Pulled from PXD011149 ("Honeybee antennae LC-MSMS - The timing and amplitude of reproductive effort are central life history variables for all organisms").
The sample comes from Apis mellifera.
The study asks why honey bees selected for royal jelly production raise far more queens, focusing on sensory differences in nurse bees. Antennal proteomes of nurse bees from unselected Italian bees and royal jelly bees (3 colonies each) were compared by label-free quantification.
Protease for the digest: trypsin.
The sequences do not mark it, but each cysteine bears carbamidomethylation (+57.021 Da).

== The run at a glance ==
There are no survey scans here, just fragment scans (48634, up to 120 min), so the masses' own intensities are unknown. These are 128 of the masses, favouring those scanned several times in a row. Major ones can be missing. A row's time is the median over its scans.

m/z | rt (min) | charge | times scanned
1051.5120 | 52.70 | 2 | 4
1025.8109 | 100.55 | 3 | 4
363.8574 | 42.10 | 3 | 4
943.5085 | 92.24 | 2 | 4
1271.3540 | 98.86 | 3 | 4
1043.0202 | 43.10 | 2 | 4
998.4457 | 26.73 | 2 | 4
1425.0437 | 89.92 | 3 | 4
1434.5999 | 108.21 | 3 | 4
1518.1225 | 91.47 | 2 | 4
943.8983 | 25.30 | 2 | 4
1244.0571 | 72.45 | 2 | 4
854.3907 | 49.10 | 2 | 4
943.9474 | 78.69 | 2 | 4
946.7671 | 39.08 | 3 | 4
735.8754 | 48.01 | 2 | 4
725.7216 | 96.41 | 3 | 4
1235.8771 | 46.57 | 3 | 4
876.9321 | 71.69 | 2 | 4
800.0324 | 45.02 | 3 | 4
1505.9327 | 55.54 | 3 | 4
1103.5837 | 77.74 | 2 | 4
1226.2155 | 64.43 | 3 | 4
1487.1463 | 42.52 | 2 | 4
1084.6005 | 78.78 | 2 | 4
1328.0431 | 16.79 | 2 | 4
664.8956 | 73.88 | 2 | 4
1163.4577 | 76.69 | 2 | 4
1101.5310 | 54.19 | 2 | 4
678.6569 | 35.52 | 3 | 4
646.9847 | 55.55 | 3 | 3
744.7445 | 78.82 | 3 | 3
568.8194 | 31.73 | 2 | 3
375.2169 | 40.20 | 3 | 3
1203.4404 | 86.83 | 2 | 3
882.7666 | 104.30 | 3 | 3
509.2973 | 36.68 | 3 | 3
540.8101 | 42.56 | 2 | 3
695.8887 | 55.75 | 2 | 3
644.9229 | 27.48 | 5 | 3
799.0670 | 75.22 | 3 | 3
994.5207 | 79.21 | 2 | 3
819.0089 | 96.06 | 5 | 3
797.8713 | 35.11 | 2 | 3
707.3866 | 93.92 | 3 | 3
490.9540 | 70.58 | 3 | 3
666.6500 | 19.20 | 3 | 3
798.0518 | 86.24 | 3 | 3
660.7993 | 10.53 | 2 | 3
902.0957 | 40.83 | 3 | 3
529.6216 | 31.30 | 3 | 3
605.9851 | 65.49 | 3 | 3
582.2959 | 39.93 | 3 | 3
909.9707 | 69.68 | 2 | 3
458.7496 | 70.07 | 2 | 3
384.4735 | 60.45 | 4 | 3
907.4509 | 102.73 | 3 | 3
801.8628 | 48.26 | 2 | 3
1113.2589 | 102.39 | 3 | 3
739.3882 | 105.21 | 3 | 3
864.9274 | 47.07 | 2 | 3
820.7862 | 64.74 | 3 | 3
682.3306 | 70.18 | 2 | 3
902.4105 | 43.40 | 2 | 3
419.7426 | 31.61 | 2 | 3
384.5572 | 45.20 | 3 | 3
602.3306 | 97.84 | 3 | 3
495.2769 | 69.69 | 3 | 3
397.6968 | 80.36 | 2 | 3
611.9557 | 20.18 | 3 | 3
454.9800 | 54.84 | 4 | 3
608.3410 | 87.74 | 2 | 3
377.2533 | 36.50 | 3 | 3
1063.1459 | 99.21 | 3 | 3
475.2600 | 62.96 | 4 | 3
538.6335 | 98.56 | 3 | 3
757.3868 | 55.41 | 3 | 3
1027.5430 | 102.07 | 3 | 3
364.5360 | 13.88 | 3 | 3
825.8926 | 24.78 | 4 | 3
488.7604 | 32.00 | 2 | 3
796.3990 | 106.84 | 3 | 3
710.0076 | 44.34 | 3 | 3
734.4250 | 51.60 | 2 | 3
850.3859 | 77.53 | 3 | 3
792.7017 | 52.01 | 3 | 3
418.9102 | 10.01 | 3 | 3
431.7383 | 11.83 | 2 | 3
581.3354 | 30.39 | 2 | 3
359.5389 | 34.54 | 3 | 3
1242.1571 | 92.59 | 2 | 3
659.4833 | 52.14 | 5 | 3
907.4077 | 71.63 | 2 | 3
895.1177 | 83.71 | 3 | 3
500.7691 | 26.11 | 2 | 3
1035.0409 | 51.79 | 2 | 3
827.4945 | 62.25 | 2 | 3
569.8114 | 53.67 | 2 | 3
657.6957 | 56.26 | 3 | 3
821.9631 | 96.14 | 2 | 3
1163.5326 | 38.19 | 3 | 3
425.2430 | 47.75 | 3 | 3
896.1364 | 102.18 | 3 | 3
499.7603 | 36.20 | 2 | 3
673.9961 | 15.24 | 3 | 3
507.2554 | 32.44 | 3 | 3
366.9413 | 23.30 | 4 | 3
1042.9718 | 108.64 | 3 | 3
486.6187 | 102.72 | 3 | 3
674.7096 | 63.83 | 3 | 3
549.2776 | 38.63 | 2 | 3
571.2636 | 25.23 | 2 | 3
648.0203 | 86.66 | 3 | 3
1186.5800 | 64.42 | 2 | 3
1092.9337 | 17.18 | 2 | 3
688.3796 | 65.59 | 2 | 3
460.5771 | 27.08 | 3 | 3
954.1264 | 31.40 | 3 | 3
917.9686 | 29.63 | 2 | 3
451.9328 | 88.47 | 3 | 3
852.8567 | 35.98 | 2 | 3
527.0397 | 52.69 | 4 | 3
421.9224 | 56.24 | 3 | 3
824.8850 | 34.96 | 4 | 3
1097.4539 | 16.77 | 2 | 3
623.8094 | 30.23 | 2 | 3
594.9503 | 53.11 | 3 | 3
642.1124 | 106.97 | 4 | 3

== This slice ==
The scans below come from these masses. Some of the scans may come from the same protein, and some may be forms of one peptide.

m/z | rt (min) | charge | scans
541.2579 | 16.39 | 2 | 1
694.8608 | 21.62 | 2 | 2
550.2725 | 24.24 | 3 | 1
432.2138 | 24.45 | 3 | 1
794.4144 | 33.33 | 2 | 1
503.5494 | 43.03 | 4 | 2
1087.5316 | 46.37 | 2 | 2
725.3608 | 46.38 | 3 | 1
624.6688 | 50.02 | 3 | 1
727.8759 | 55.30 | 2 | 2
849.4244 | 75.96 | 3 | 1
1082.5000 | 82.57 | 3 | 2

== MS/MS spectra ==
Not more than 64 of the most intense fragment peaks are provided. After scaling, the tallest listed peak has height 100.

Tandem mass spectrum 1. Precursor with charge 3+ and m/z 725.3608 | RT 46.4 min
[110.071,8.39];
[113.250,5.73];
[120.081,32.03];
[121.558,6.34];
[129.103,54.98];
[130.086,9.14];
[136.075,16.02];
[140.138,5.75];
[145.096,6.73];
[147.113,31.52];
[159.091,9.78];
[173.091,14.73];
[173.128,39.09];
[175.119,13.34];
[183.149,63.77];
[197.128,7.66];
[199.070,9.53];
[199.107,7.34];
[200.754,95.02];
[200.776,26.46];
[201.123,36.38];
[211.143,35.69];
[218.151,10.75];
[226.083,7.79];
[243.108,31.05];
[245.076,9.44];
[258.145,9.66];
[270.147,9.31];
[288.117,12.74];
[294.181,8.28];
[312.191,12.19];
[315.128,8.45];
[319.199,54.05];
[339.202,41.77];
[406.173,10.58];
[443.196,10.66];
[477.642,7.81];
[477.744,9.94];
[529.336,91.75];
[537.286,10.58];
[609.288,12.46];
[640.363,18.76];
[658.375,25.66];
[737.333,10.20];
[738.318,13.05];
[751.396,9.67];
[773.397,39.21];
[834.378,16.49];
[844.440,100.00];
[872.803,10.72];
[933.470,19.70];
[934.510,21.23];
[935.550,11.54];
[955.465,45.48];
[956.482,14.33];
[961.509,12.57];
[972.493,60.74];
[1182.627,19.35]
Explained peaks:
147.113  y1
218.151  y2
319.199  y3
529.336  y5
658.375  y6
773.397  y7
844.440  y8
972.493  y9
1182.627  y11
315.128  b3
443.196  b4
129.103  y1-18
130.086  y1-17
201.123  y2-17
640.363  y6-18
955.465  y9-17
477.744  y9-18^2
173.091  a2
183.149  internal PL-28
211.143  internal PL
243.108  internal NQ
245.076  internal DE
258.145  internal GIS
294.181  internal PIT-18
312.191  internal PIT
339.202  internal PLQ
406.173  internal NQY
136.075  imm Y
Putative IDs:
- AENQYGISEPLQADEPITAK [0.99]
From: non-specific serine/threonine protein kinase (LOC409821, A0A7M7KXL5)

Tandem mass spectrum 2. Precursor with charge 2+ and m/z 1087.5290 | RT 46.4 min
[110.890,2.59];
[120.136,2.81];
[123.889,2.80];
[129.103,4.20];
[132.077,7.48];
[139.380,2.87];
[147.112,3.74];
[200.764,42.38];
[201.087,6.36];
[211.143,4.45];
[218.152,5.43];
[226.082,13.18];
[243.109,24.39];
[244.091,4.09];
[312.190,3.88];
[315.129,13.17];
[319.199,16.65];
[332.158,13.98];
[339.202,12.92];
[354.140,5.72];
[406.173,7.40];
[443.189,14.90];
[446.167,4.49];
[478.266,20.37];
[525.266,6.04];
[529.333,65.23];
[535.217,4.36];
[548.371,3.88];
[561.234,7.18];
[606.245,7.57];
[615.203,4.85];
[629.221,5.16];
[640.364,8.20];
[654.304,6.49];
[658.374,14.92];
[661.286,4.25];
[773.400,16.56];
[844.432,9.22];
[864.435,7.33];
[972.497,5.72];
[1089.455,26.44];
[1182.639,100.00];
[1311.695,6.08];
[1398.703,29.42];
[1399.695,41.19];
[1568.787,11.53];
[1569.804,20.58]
Same neutral mass as scan 1, in a different charge state and at about the same time. Shared peaks include that scan's y2, y3, y5, y6, y7, y8, y9 and y11.
Explained peaks:
147.112  y1
218.152  y2
319.199  y3
529.333  y5
658.374  y6
773.400  y7
844.432  y8
972.497  y9
1182.639  y11
1311.695  y12
1398.703  y13
1568.787  y15
201.087  b2
315.129  b3
443.189  b4
606.245  b5
129.103  y1-18
640.364  y6-18
211.143  internal PL
226.082  internal EN-18
243.109  internal NQ
244.091  internal EN
312.190  internal PIT
339.202  internal PLQ
406.173  internal NQY
525.266  internal PLQAD
535.217  internal ENQY
654.304  internal PLQADE
1399.695  y13 13C
Putative IDs:
- AENQYGISEPLQADEPITAK [0.90]
From: non-specific serine/threonine protein kinase (LOC409821, A0A7M7KXL5)

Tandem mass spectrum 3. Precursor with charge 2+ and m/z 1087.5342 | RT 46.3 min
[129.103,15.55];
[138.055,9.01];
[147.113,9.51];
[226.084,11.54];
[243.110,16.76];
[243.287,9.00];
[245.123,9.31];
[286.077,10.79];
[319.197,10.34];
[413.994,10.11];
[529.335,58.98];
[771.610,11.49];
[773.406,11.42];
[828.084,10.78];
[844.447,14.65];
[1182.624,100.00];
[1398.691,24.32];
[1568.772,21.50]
The same neutral mass as scan 1, in a different charge state and at about the same time. The peaks in common include that scan's y1, y3, y5, y7, y8 and y11.
Explained peaks:
147.113  y1
319.197  y3
529.335  y5
773.406  y7
844.447  y8
1182.624  y11
1398.691  y13
129.103  y1-18
243.110  internal NQ
Putative IDs:
- AENQYGISEPLQADEPITAK [0.90]
From: non-specific serine/threonine protein kinase (LOC409821, A0A7M7KXL5)

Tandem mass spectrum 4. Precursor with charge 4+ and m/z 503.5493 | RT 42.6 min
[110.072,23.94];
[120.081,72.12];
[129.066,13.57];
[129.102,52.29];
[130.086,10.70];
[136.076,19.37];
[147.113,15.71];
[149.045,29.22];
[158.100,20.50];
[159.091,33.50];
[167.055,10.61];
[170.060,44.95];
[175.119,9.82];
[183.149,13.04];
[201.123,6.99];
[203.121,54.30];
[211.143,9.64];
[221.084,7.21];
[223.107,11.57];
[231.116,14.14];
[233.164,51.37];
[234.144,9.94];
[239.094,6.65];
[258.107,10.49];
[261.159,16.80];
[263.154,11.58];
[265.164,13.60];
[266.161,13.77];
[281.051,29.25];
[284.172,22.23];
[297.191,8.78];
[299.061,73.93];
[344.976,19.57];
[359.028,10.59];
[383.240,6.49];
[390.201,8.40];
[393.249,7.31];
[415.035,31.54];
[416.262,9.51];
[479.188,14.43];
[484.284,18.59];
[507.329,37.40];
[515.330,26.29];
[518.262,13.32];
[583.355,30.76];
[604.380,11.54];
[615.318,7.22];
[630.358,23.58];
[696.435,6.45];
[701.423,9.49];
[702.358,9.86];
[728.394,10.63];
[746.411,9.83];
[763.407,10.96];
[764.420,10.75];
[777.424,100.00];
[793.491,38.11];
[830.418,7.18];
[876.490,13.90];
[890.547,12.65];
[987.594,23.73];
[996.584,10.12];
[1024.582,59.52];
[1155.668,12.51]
Explained peaks:
147.113  y1
284.172  y2
383.240  y3
484.284  y4
583.355  y5
696.435  y6
793.491  y7
890.547  y8
987.594  y9
261.159  b2
390.201  b3
518.262  b4
615.318  b5
728.394  b6
1024.582  b9
129.102  y1-18
130.086  y1-17
266.161  y2-18
233.164  a2
996.584  a9
297.191  internal KPA
507.329  internal PLKPA
604.380  internal PLKPAP
110.072  imm H
120.081  imm F
Putative IDs:
- FIEQPLKPAPPPIVTVHK [0.99]
From: non-specific serine/threonine protein kinase (LOC409821, A0A7M7KXL5)
Looks chimeric with: MVFDVIQR (2+, m/z 504.27): y1 175.119, b2 231.116, y3 416.262, y4 515.330, y5 630.358, y6 777.424, y7 876.490

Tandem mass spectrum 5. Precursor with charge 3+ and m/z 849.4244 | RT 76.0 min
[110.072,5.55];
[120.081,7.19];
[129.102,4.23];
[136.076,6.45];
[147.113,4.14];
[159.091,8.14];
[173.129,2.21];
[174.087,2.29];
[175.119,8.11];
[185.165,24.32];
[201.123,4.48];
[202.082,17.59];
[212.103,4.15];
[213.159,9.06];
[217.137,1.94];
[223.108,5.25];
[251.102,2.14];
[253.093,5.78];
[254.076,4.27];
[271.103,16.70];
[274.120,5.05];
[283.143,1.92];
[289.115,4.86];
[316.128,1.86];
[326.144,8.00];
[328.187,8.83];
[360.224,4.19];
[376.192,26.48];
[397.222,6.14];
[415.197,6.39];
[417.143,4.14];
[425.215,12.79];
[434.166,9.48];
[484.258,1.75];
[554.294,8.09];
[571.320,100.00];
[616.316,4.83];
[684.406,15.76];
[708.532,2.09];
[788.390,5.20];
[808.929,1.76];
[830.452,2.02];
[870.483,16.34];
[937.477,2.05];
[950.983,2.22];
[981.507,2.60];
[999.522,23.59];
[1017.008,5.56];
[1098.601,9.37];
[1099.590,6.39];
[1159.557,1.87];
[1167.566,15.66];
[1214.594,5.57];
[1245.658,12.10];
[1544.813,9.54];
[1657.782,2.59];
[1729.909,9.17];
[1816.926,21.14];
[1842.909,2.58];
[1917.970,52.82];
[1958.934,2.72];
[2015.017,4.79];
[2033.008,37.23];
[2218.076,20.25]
Explained peaks:
175.119  y1
376.192  y4
788.390  y8
616.316  y11^2
1544.813  y14
1729.909  y16
1816.926  y17
1917.970  y18
2033.008  y19
1017.008  y19^2
1167.566  y21^2
213.159  b2
328.187  b3
1214.594  y11-17
950.983  y18-17^2
2015.017  y19-18
185.165  a2
202.082  internal GGS
415.197  internal IDW
417.143  internal DWD
159.091  imm W
Putative IDs:
- VIDWDTSNATLVWTRPISDGGSR [0.99]
From: non-specific serine/threonine protein kinase (LOC409821, A0A7M7KXL5)

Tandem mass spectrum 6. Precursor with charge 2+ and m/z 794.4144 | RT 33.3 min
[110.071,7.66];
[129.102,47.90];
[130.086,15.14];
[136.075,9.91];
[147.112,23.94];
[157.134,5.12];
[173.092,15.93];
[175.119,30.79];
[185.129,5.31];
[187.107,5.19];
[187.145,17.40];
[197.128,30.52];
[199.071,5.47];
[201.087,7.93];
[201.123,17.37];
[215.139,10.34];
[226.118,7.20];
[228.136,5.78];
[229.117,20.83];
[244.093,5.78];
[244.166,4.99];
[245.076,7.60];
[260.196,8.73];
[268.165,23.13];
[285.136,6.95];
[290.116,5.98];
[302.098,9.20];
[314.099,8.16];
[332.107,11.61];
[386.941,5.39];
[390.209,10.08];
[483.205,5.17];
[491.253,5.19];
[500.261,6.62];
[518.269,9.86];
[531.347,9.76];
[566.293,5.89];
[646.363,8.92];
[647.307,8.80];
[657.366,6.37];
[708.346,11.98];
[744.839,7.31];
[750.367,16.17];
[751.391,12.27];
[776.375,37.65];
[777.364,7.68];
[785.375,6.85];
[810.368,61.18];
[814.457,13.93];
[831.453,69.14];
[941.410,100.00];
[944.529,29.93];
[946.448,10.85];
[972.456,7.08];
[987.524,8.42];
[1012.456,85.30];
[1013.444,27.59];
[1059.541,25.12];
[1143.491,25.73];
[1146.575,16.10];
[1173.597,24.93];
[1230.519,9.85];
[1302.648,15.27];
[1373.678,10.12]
Explained peaks:
147.112  y1
260.196  y2
531.347  y5
831.453  y8
944.529  y9
1173.597  y11
1302.648  y12
1373.678  y13
215.139  b2
129.102  y1-18
130.086  y1-17
197.128  b2-18
268.165  b3-18
187.145  a2
Putative IDs:
- ITAENDLGQDSAIIK [0.99]
From: non-specific serine/threonine protein kinase (LOC409821, A0A7M7KXL5)
Looks chimeric with: LDESMAMYEQSQR (2+, m/z 794.34): y1 175.119, b2 229.117, y3 390.209, y4 518.269, y5 647.307, y6 810.368, y7 941.410, y9 1143.491, y10 1230.519

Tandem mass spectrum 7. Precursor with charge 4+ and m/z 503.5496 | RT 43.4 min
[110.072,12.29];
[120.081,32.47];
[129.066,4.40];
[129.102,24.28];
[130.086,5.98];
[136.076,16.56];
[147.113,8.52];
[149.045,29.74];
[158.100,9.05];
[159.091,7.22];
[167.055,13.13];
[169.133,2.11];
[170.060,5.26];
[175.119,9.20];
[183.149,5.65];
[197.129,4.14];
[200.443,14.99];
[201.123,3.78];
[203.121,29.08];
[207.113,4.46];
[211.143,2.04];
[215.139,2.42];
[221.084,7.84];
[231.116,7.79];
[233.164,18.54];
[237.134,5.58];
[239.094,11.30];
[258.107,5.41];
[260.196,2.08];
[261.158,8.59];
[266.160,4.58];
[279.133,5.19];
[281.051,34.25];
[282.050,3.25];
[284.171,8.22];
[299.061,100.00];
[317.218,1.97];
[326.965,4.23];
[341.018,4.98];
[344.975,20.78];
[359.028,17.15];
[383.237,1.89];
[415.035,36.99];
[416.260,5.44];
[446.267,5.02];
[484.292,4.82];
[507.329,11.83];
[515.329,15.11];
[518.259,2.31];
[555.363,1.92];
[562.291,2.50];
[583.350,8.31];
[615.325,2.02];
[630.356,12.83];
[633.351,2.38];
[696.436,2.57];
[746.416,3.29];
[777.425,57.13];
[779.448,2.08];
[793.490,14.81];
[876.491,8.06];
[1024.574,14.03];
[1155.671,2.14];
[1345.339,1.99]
Same precursor as scan 4. The peaks in common include that scan's b9, y1, y2, y3, y4, y5, y6 and y7.
Explained peaks:
147.113  y1
284.171  y2
383.237  y3
484.292  y4
583.350  y5
696.436  y6
793.490  y7
1155.671  y11
261.158  b2
518.259  b4
1024.574  b9
129.102  y1-18
130.086  y1-17
266.160  y2-18
233.164  a2
110.072  imm H
120.081  imm F
Putative IDs:
- FIEQPLKPAPPPIVTVHK [0.99]
From: non-specific serine/threonine protein kinase (LOC409821, A0A7M7KXL5)
Looks chimeric with: MVFDVIQR (2+, m/z 504.27): y1 175.119, b2 231.116, y3 416.260, y4 515.329, y5 630.356, y6 777.425, y7 876.491

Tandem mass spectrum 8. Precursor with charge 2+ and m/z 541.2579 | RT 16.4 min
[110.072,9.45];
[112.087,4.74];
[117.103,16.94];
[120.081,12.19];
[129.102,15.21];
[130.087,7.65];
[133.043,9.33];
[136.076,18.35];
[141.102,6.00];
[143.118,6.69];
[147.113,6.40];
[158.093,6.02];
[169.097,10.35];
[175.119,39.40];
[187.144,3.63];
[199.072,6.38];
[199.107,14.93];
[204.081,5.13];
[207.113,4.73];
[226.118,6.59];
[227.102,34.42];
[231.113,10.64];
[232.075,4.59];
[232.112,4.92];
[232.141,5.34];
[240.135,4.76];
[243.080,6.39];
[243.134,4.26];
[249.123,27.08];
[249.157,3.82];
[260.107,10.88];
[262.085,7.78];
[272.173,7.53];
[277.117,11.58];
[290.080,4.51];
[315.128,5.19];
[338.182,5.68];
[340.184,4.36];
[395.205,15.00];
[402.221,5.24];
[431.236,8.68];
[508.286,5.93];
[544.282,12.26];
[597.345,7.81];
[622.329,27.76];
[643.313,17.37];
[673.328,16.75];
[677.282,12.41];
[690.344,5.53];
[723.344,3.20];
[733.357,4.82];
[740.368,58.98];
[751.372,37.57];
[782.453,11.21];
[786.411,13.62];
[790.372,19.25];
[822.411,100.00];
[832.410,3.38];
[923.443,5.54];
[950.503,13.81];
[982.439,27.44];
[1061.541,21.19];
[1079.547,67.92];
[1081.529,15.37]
Explained peaks:
175.119  y1
232.141  y2
395.205  y3
508.286  y4
622.329  y5
751.372  y6
822.411  y7
982.439  y8
260.107  b2
158.093  y1-17
733.357  y6-18
232.112  a2
315.128  internal AEN
112.087  imm R-17
133.043  imm C(cam)
136.076  imm Y
Putative IDs:
- VCAENIYGR [0.99]
From: non-specific serine/threonine protein kinase (LOC409821, A0A7M7KXL5)

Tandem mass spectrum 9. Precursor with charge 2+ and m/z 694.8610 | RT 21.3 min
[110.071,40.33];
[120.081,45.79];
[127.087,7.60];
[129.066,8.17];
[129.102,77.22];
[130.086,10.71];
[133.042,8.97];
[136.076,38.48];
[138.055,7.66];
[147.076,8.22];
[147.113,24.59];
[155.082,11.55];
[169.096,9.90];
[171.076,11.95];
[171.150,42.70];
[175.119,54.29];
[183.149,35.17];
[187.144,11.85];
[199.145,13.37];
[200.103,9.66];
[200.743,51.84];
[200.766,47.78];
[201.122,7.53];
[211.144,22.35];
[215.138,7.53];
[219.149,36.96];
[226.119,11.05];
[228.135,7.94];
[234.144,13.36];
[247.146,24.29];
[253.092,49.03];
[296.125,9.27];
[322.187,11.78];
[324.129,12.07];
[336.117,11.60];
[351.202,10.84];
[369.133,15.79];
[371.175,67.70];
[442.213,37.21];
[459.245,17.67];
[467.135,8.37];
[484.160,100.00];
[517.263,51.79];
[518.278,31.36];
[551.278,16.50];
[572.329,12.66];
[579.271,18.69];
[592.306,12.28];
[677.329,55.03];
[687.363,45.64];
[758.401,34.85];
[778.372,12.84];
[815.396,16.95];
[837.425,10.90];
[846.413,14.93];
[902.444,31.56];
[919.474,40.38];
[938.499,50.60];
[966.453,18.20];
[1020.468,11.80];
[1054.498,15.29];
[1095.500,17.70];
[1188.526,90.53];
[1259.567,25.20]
Explained peaks:
147.113  y1
234.144  y2
517.263  y5
687.363  y7
758.401  y8
247.146  b2
129.102  y1-18
130.086  y1-17
1054.498  y11-17
219.149  a2
120.081  imm F
Putative IDs:
- VFAQNAAGLGPESK [0.85]
From: non-specific serine/threonine protein kinase (LOC409821, A0A7M7KXL5)

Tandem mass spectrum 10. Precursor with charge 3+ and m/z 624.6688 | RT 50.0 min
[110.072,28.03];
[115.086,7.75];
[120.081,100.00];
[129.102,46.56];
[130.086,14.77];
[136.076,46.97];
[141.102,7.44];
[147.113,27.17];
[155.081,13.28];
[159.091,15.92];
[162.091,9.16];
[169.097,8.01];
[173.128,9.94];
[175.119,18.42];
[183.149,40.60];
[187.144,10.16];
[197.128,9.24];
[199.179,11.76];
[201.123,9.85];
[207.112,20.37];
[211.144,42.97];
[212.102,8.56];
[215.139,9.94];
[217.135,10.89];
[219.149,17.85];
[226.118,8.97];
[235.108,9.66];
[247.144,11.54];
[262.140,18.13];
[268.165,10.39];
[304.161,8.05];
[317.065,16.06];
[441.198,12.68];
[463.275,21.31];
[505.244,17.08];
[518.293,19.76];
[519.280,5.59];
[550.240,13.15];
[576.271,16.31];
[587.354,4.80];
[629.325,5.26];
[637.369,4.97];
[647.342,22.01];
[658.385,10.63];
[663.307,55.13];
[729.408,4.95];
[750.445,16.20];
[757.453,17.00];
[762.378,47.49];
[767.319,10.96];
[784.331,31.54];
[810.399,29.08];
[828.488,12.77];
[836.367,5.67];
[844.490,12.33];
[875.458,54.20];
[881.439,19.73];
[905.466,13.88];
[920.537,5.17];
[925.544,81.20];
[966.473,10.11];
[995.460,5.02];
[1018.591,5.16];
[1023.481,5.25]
Explained peaks:
147.113  y1
518.293  y5
647.342  y6
810.399  y7
881.439  y8
247.144  b2
844.490  b8
129.102  y1-18
130.086  y1-17
629.325  y6-18
219.149  a2
120.081  imm F
136.076  imm Y
Putative IDs:
- FVIKPTSAFAYEGQSVK [0.90]
From: non-specific serine/threonine protein kinase (LOC409821, A0A7M7KXL5)
Looks chimeric with: FSPNHSNPIIVSAGWDK (3+, m/z 623.65): b2 235.108, y2 262.140, y4 505.244, y6 663.307, y7 762.378, y8 875.458

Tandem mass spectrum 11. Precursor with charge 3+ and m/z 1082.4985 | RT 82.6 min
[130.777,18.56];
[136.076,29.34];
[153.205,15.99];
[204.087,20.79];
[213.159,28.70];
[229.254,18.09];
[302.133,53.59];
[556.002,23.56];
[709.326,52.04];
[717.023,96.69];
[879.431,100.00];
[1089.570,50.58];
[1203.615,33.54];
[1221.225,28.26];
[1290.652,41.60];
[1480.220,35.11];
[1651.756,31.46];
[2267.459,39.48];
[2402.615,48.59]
Explained peaks:
709.326  y6
879.431  y8
1089.570  y10
1203.615  y11
1290.652  y12
213.159  b2
302.133  internal SDV
136.076  imm Y
Putative IDs:
- LVISDVSDSDTGDYSCQISNPLGLATTTCR [0.60]
From: non-specific serine/threonine protein kinase (LOC409821, A0A7M7KXL5), if the peptide is right

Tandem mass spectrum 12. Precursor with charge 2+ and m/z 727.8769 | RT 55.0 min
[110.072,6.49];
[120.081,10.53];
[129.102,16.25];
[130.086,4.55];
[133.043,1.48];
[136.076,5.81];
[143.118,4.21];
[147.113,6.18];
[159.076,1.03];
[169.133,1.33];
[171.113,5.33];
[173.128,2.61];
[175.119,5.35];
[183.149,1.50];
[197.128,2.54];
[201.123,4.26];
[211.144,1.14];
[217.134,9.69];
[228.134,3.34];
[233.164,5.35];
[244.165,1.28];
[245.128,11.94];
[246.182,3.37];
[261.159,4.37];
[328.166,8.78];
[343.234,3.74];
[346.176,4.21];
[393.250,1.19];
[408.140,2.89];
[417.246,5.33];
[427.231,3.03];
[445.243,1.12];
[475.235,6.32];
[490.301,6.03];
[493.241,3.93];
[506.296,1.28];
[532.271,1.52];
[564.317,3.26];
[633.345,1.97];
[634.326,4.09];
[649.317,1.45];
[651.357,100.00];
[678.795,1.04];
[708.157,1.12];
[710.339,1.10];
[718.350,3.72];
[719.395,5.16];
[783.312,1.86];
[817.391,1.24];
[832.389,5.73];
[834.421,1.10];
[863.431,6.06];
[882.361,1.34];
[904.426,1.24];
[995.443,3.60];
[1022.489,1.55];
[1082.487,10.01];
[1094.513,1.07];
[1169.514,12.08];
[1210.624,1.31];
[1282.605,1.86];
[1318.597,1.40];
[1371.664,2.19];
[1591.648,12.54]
Explained peaks:
175.119  y1
651.357  y6
863.431  y8
532.271  y10^2
1210.624  y11
245.128  b2
493.241  b4
634.326  y6-17
475.235  b4-18
217.134  a2
169.133  internal VP-28
173.128  internal TV-28
197.128  internal VP
201.123  internal TV
328.166  internal PFT-18
346.176  internal PFT
445.243  internal PFTV
120.081  imm F
Putative IDs:
- FPFTVPDPPGQPR [0.98]
From: non-specific serine/threonine protein kinase (LOC409821, A0A7M7KXL5)
Looks chimeric with: KYEDICPSTHNMDVPFVK (3+, m/z 727.34): y1 147.113, y2 246.182, y3 393.250, y4 490.301, b5 649.317, y12 1371.664, b13 1591.648

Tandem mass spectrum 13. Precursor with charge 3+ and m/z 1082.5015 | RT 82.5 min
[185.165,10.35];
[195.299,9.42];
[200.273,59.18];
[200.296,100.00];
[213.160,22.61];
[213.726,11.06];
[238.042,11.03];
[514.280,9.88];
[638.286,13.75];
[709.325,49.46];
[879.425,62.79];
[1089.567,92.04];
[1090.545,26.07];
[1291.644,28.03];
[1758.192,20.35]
Explained peaks:
638.286  y5
709.325  y6
879.425  y8
1089.567  y10
213.160  b2
185.165  a2
Putative IDs:
- LVISDVSDSDTGDYSCQISNPLGLATTTCR [0.60]
From: non-specific serine/threonine protein kinase (LOC409821, A0A7M7KXL5), if the peptide is right

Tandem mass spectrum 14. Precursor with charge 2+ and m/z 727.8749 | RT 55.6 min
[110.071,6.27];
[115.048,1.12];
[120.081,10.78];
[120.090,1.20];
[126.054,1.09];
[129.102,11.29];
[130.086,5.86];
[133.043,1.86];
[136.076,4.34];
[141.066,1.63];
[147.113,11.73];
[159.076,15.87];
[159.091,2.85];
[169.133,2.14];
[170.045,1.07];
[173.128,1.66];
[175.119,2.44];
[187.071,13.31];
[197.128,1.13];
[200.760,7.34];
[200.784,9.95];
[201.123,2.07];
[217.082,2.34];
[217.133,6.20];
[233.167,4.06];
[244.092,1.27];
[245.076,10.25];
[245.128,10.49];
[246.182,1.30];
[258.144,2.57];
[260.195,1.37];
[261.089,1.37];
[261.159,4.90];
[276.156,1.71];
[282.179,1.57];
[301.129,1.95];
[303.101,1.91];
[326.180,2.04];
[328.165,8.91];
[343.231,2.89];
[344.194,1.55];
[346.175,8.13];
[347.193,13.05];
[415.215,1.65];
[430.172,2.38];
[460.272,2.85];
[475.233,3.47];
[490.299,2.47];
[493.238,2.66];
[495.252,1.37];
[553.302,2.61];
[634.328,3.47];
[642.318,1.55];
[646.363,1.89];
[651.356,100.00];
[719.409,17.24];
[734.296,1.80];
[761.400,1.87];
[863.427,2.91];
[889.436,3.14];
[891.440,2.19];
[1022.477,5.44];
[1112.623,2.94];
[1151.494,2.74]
Same precursor as scan 12. The peaks in common include scan 12's b2, b4, y1, y6 and y8.
Explained peaks:
175.119  y1
651.356  y6
326.180  y6^2
863.427  y8
245.128  b2
493.238  b4
634.328  y6-17
475.233  b4-18
217.133  a2
328.165  internal PFT-18
346.175  internal PFT
120.081  imm F
Putative IDs:
- FPFTVPDPPGQPR [0.75]
- FPTFVPDPPGQPR [0.10]
These differ by one swap of neighbours.
From: non-specific serine/threonine protein kinase (LOC409821, A0A7M7KXL5), if the peptide is right

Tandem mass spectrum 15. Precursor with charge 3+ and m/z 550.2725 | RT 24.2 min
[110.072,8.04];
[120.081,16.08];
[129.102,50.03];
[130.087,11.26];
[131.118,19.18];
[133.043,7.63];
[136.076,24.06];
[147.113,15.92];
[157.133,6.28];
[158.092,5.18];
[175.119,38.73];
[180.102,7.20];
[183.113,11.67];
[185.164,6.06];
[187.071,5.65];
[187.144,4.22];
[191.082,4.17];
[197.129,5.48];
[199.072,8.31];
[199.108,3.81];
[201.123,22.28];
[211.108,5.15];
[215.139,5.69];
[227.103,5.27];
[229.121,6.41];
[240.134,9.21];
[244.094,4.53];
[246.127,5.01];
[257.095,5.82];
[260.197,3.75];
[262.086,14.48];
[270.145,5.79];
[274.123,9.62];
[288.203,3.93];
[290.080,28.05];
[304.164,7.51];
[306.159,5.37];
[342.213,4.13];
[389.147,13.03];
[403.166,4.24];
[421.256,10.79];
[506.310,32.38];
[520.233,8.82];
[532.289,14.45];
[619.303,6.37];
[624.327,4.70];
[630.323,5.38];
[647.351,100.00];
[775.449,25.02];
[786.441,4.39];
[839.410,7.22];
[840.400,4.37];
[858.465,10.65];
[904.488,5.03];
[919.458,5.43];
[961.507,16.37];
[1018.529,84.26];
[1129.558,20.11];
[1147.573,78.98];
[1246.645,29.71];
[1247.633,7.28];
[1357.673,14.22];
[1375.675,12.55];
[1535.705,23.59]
Explained peaks:
175.119  y1
421.256  y3
647.351  y5
775.449  y6
904.488  y7
961.507  y8
1018.529  y9
1147.573  y10
1246.645  y11
1375.675  y12
1535.705  y13
274.123  b2
403.166  b3
158.092  y1-17
532.289  y4-18
630.323  y5-17
1129.558  y10-18
1357.673  y12-18
246.127  a2
187.071  internal EG
199.108  internal PE-28
227.103  internal PE
244.094  internal EGG
262.086  internal CE-28
290.080  internal CE
389.147  internal CEV
120.081  imm F
133.043  imm C(cam)
Putative IDs:
- ICEVEGGEKPEFVR [0.99]
From: non-specific serine/threonine protein kinase (LOC409821, A0A7M7KXL5)

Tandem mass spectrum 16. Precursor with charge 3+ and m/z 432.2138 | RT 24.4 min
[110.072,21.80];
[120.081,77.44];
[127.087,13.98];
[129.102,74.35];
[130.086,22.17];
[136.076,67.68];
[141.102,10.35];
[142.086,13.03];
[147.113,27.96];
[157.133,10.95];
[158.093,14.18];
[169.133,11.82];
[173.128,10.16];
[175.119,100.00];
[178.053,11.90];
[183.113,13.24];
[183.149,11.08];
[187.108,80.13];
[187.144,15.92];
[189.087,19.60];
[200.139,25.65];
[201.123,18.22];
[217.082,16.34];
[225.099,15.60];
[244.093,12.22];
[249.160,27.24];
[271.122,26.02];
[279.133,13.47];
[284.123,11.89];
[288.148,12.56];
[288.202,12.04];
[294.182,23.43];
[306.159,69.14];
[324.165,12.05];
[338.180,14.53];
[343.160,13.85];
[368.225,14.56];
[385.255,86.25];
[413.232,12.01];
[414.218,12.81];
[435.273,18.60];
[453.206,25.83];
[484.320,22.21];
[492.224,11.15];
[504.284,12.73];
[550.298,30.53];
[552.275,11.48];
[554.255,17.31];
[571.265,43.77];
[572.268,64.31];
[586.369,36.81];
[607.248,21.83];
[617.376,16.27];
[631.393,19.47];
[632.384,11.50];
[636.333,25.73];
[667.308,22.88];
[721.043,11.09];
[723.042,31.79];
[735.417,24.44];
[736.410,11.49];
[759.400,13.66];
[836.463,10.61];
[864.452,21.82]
Explained peaks:
175.119  y1
288.202  y2
435.273  y3
550.298  y4
735.417  y6
864.452  y7
158.093  y1-17
284.123  b3-18
187.108  a2
504.284  internal KDFI
120.081  imm F
Putative IDs:
- DVSEEGKDFIR [0.99]
From: non-specific serine/threonine protein kinase (LOC409821, A0A7M7KXL5)

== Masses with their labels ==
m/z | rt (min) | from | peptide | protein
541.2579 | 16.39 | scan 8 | VCAENIYGR | non-specific serine/threonine protein kinase (A0A7M7KXL5)
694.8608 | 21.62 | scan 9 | VFAQNAAGLGPESK | non-specific serine/threonine protein kinase (A0A7M7KXL5)
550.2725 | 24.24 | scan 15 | ICEVEGGEKPEFVR | non-specific serine/threonine protein kinase (A0A7M7KXL5)
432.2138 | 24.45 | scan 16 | DVSEEGKDFIR | non-specific serine/threonine protein kinase (A0A7M7KXL5)
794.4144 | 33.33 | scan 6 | ITAENDLGQDSAIIK | non-specific serine/threonine protein kinase (A0A7M7KXL5)
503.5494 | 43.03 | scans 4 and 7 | FIEQPLKPAPPPIVTVHK | non-specific serine/threonine protein kinase (A0A7M7KXL5)
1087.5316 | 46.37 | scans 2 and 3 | AENQYGISEPLQADEPITAK | non-specific serine/threonine protein kinase (A0A7M7KXL5)
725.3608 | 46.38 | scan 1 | AENQYGISEPLQADEPITAK | non-specific serine/threonine protein kinase (A0A7M7KXL5)
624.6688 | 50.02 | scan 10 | FVIKPTSAFAYEGQSVK | non-specific serine/threonine protein kinase (A0A7M7KXL5)
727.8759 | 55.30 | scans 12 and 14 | FPFTVPDPPGQPR | non-specific serine/threonine protein kinase (A0A7M7KXL5)
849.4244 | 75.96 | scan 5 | VIDWDTSNATLVWTRPISDGGSR | non-specific serine/threonine protein kinase (A0A7M7KXL5)
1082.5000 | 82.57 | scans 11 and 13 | LVISDVSDSDTGDYSCQISNPLGLATTTCR (uncertain) | non-specific serine/threonine protein kinase (A0A7M7KXL5), if the peptide is right

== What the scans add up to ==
- Scans 1, 2, 3, 4, 5, 6, 7, 8, 9, 10, 12, 15 and 16: 10 peptides of non-specific serine/threonine protein kinase (LOC409821, A0A7M7KXL5). These scans cover residues 7647-7702, 7868-7881, 8239-8252, 8436-8450, 8529-8537, 8832-8842, 8934-8950 and 9169-9186 of its 9562 residues. Scans 11, 13 and 14 may belong here too.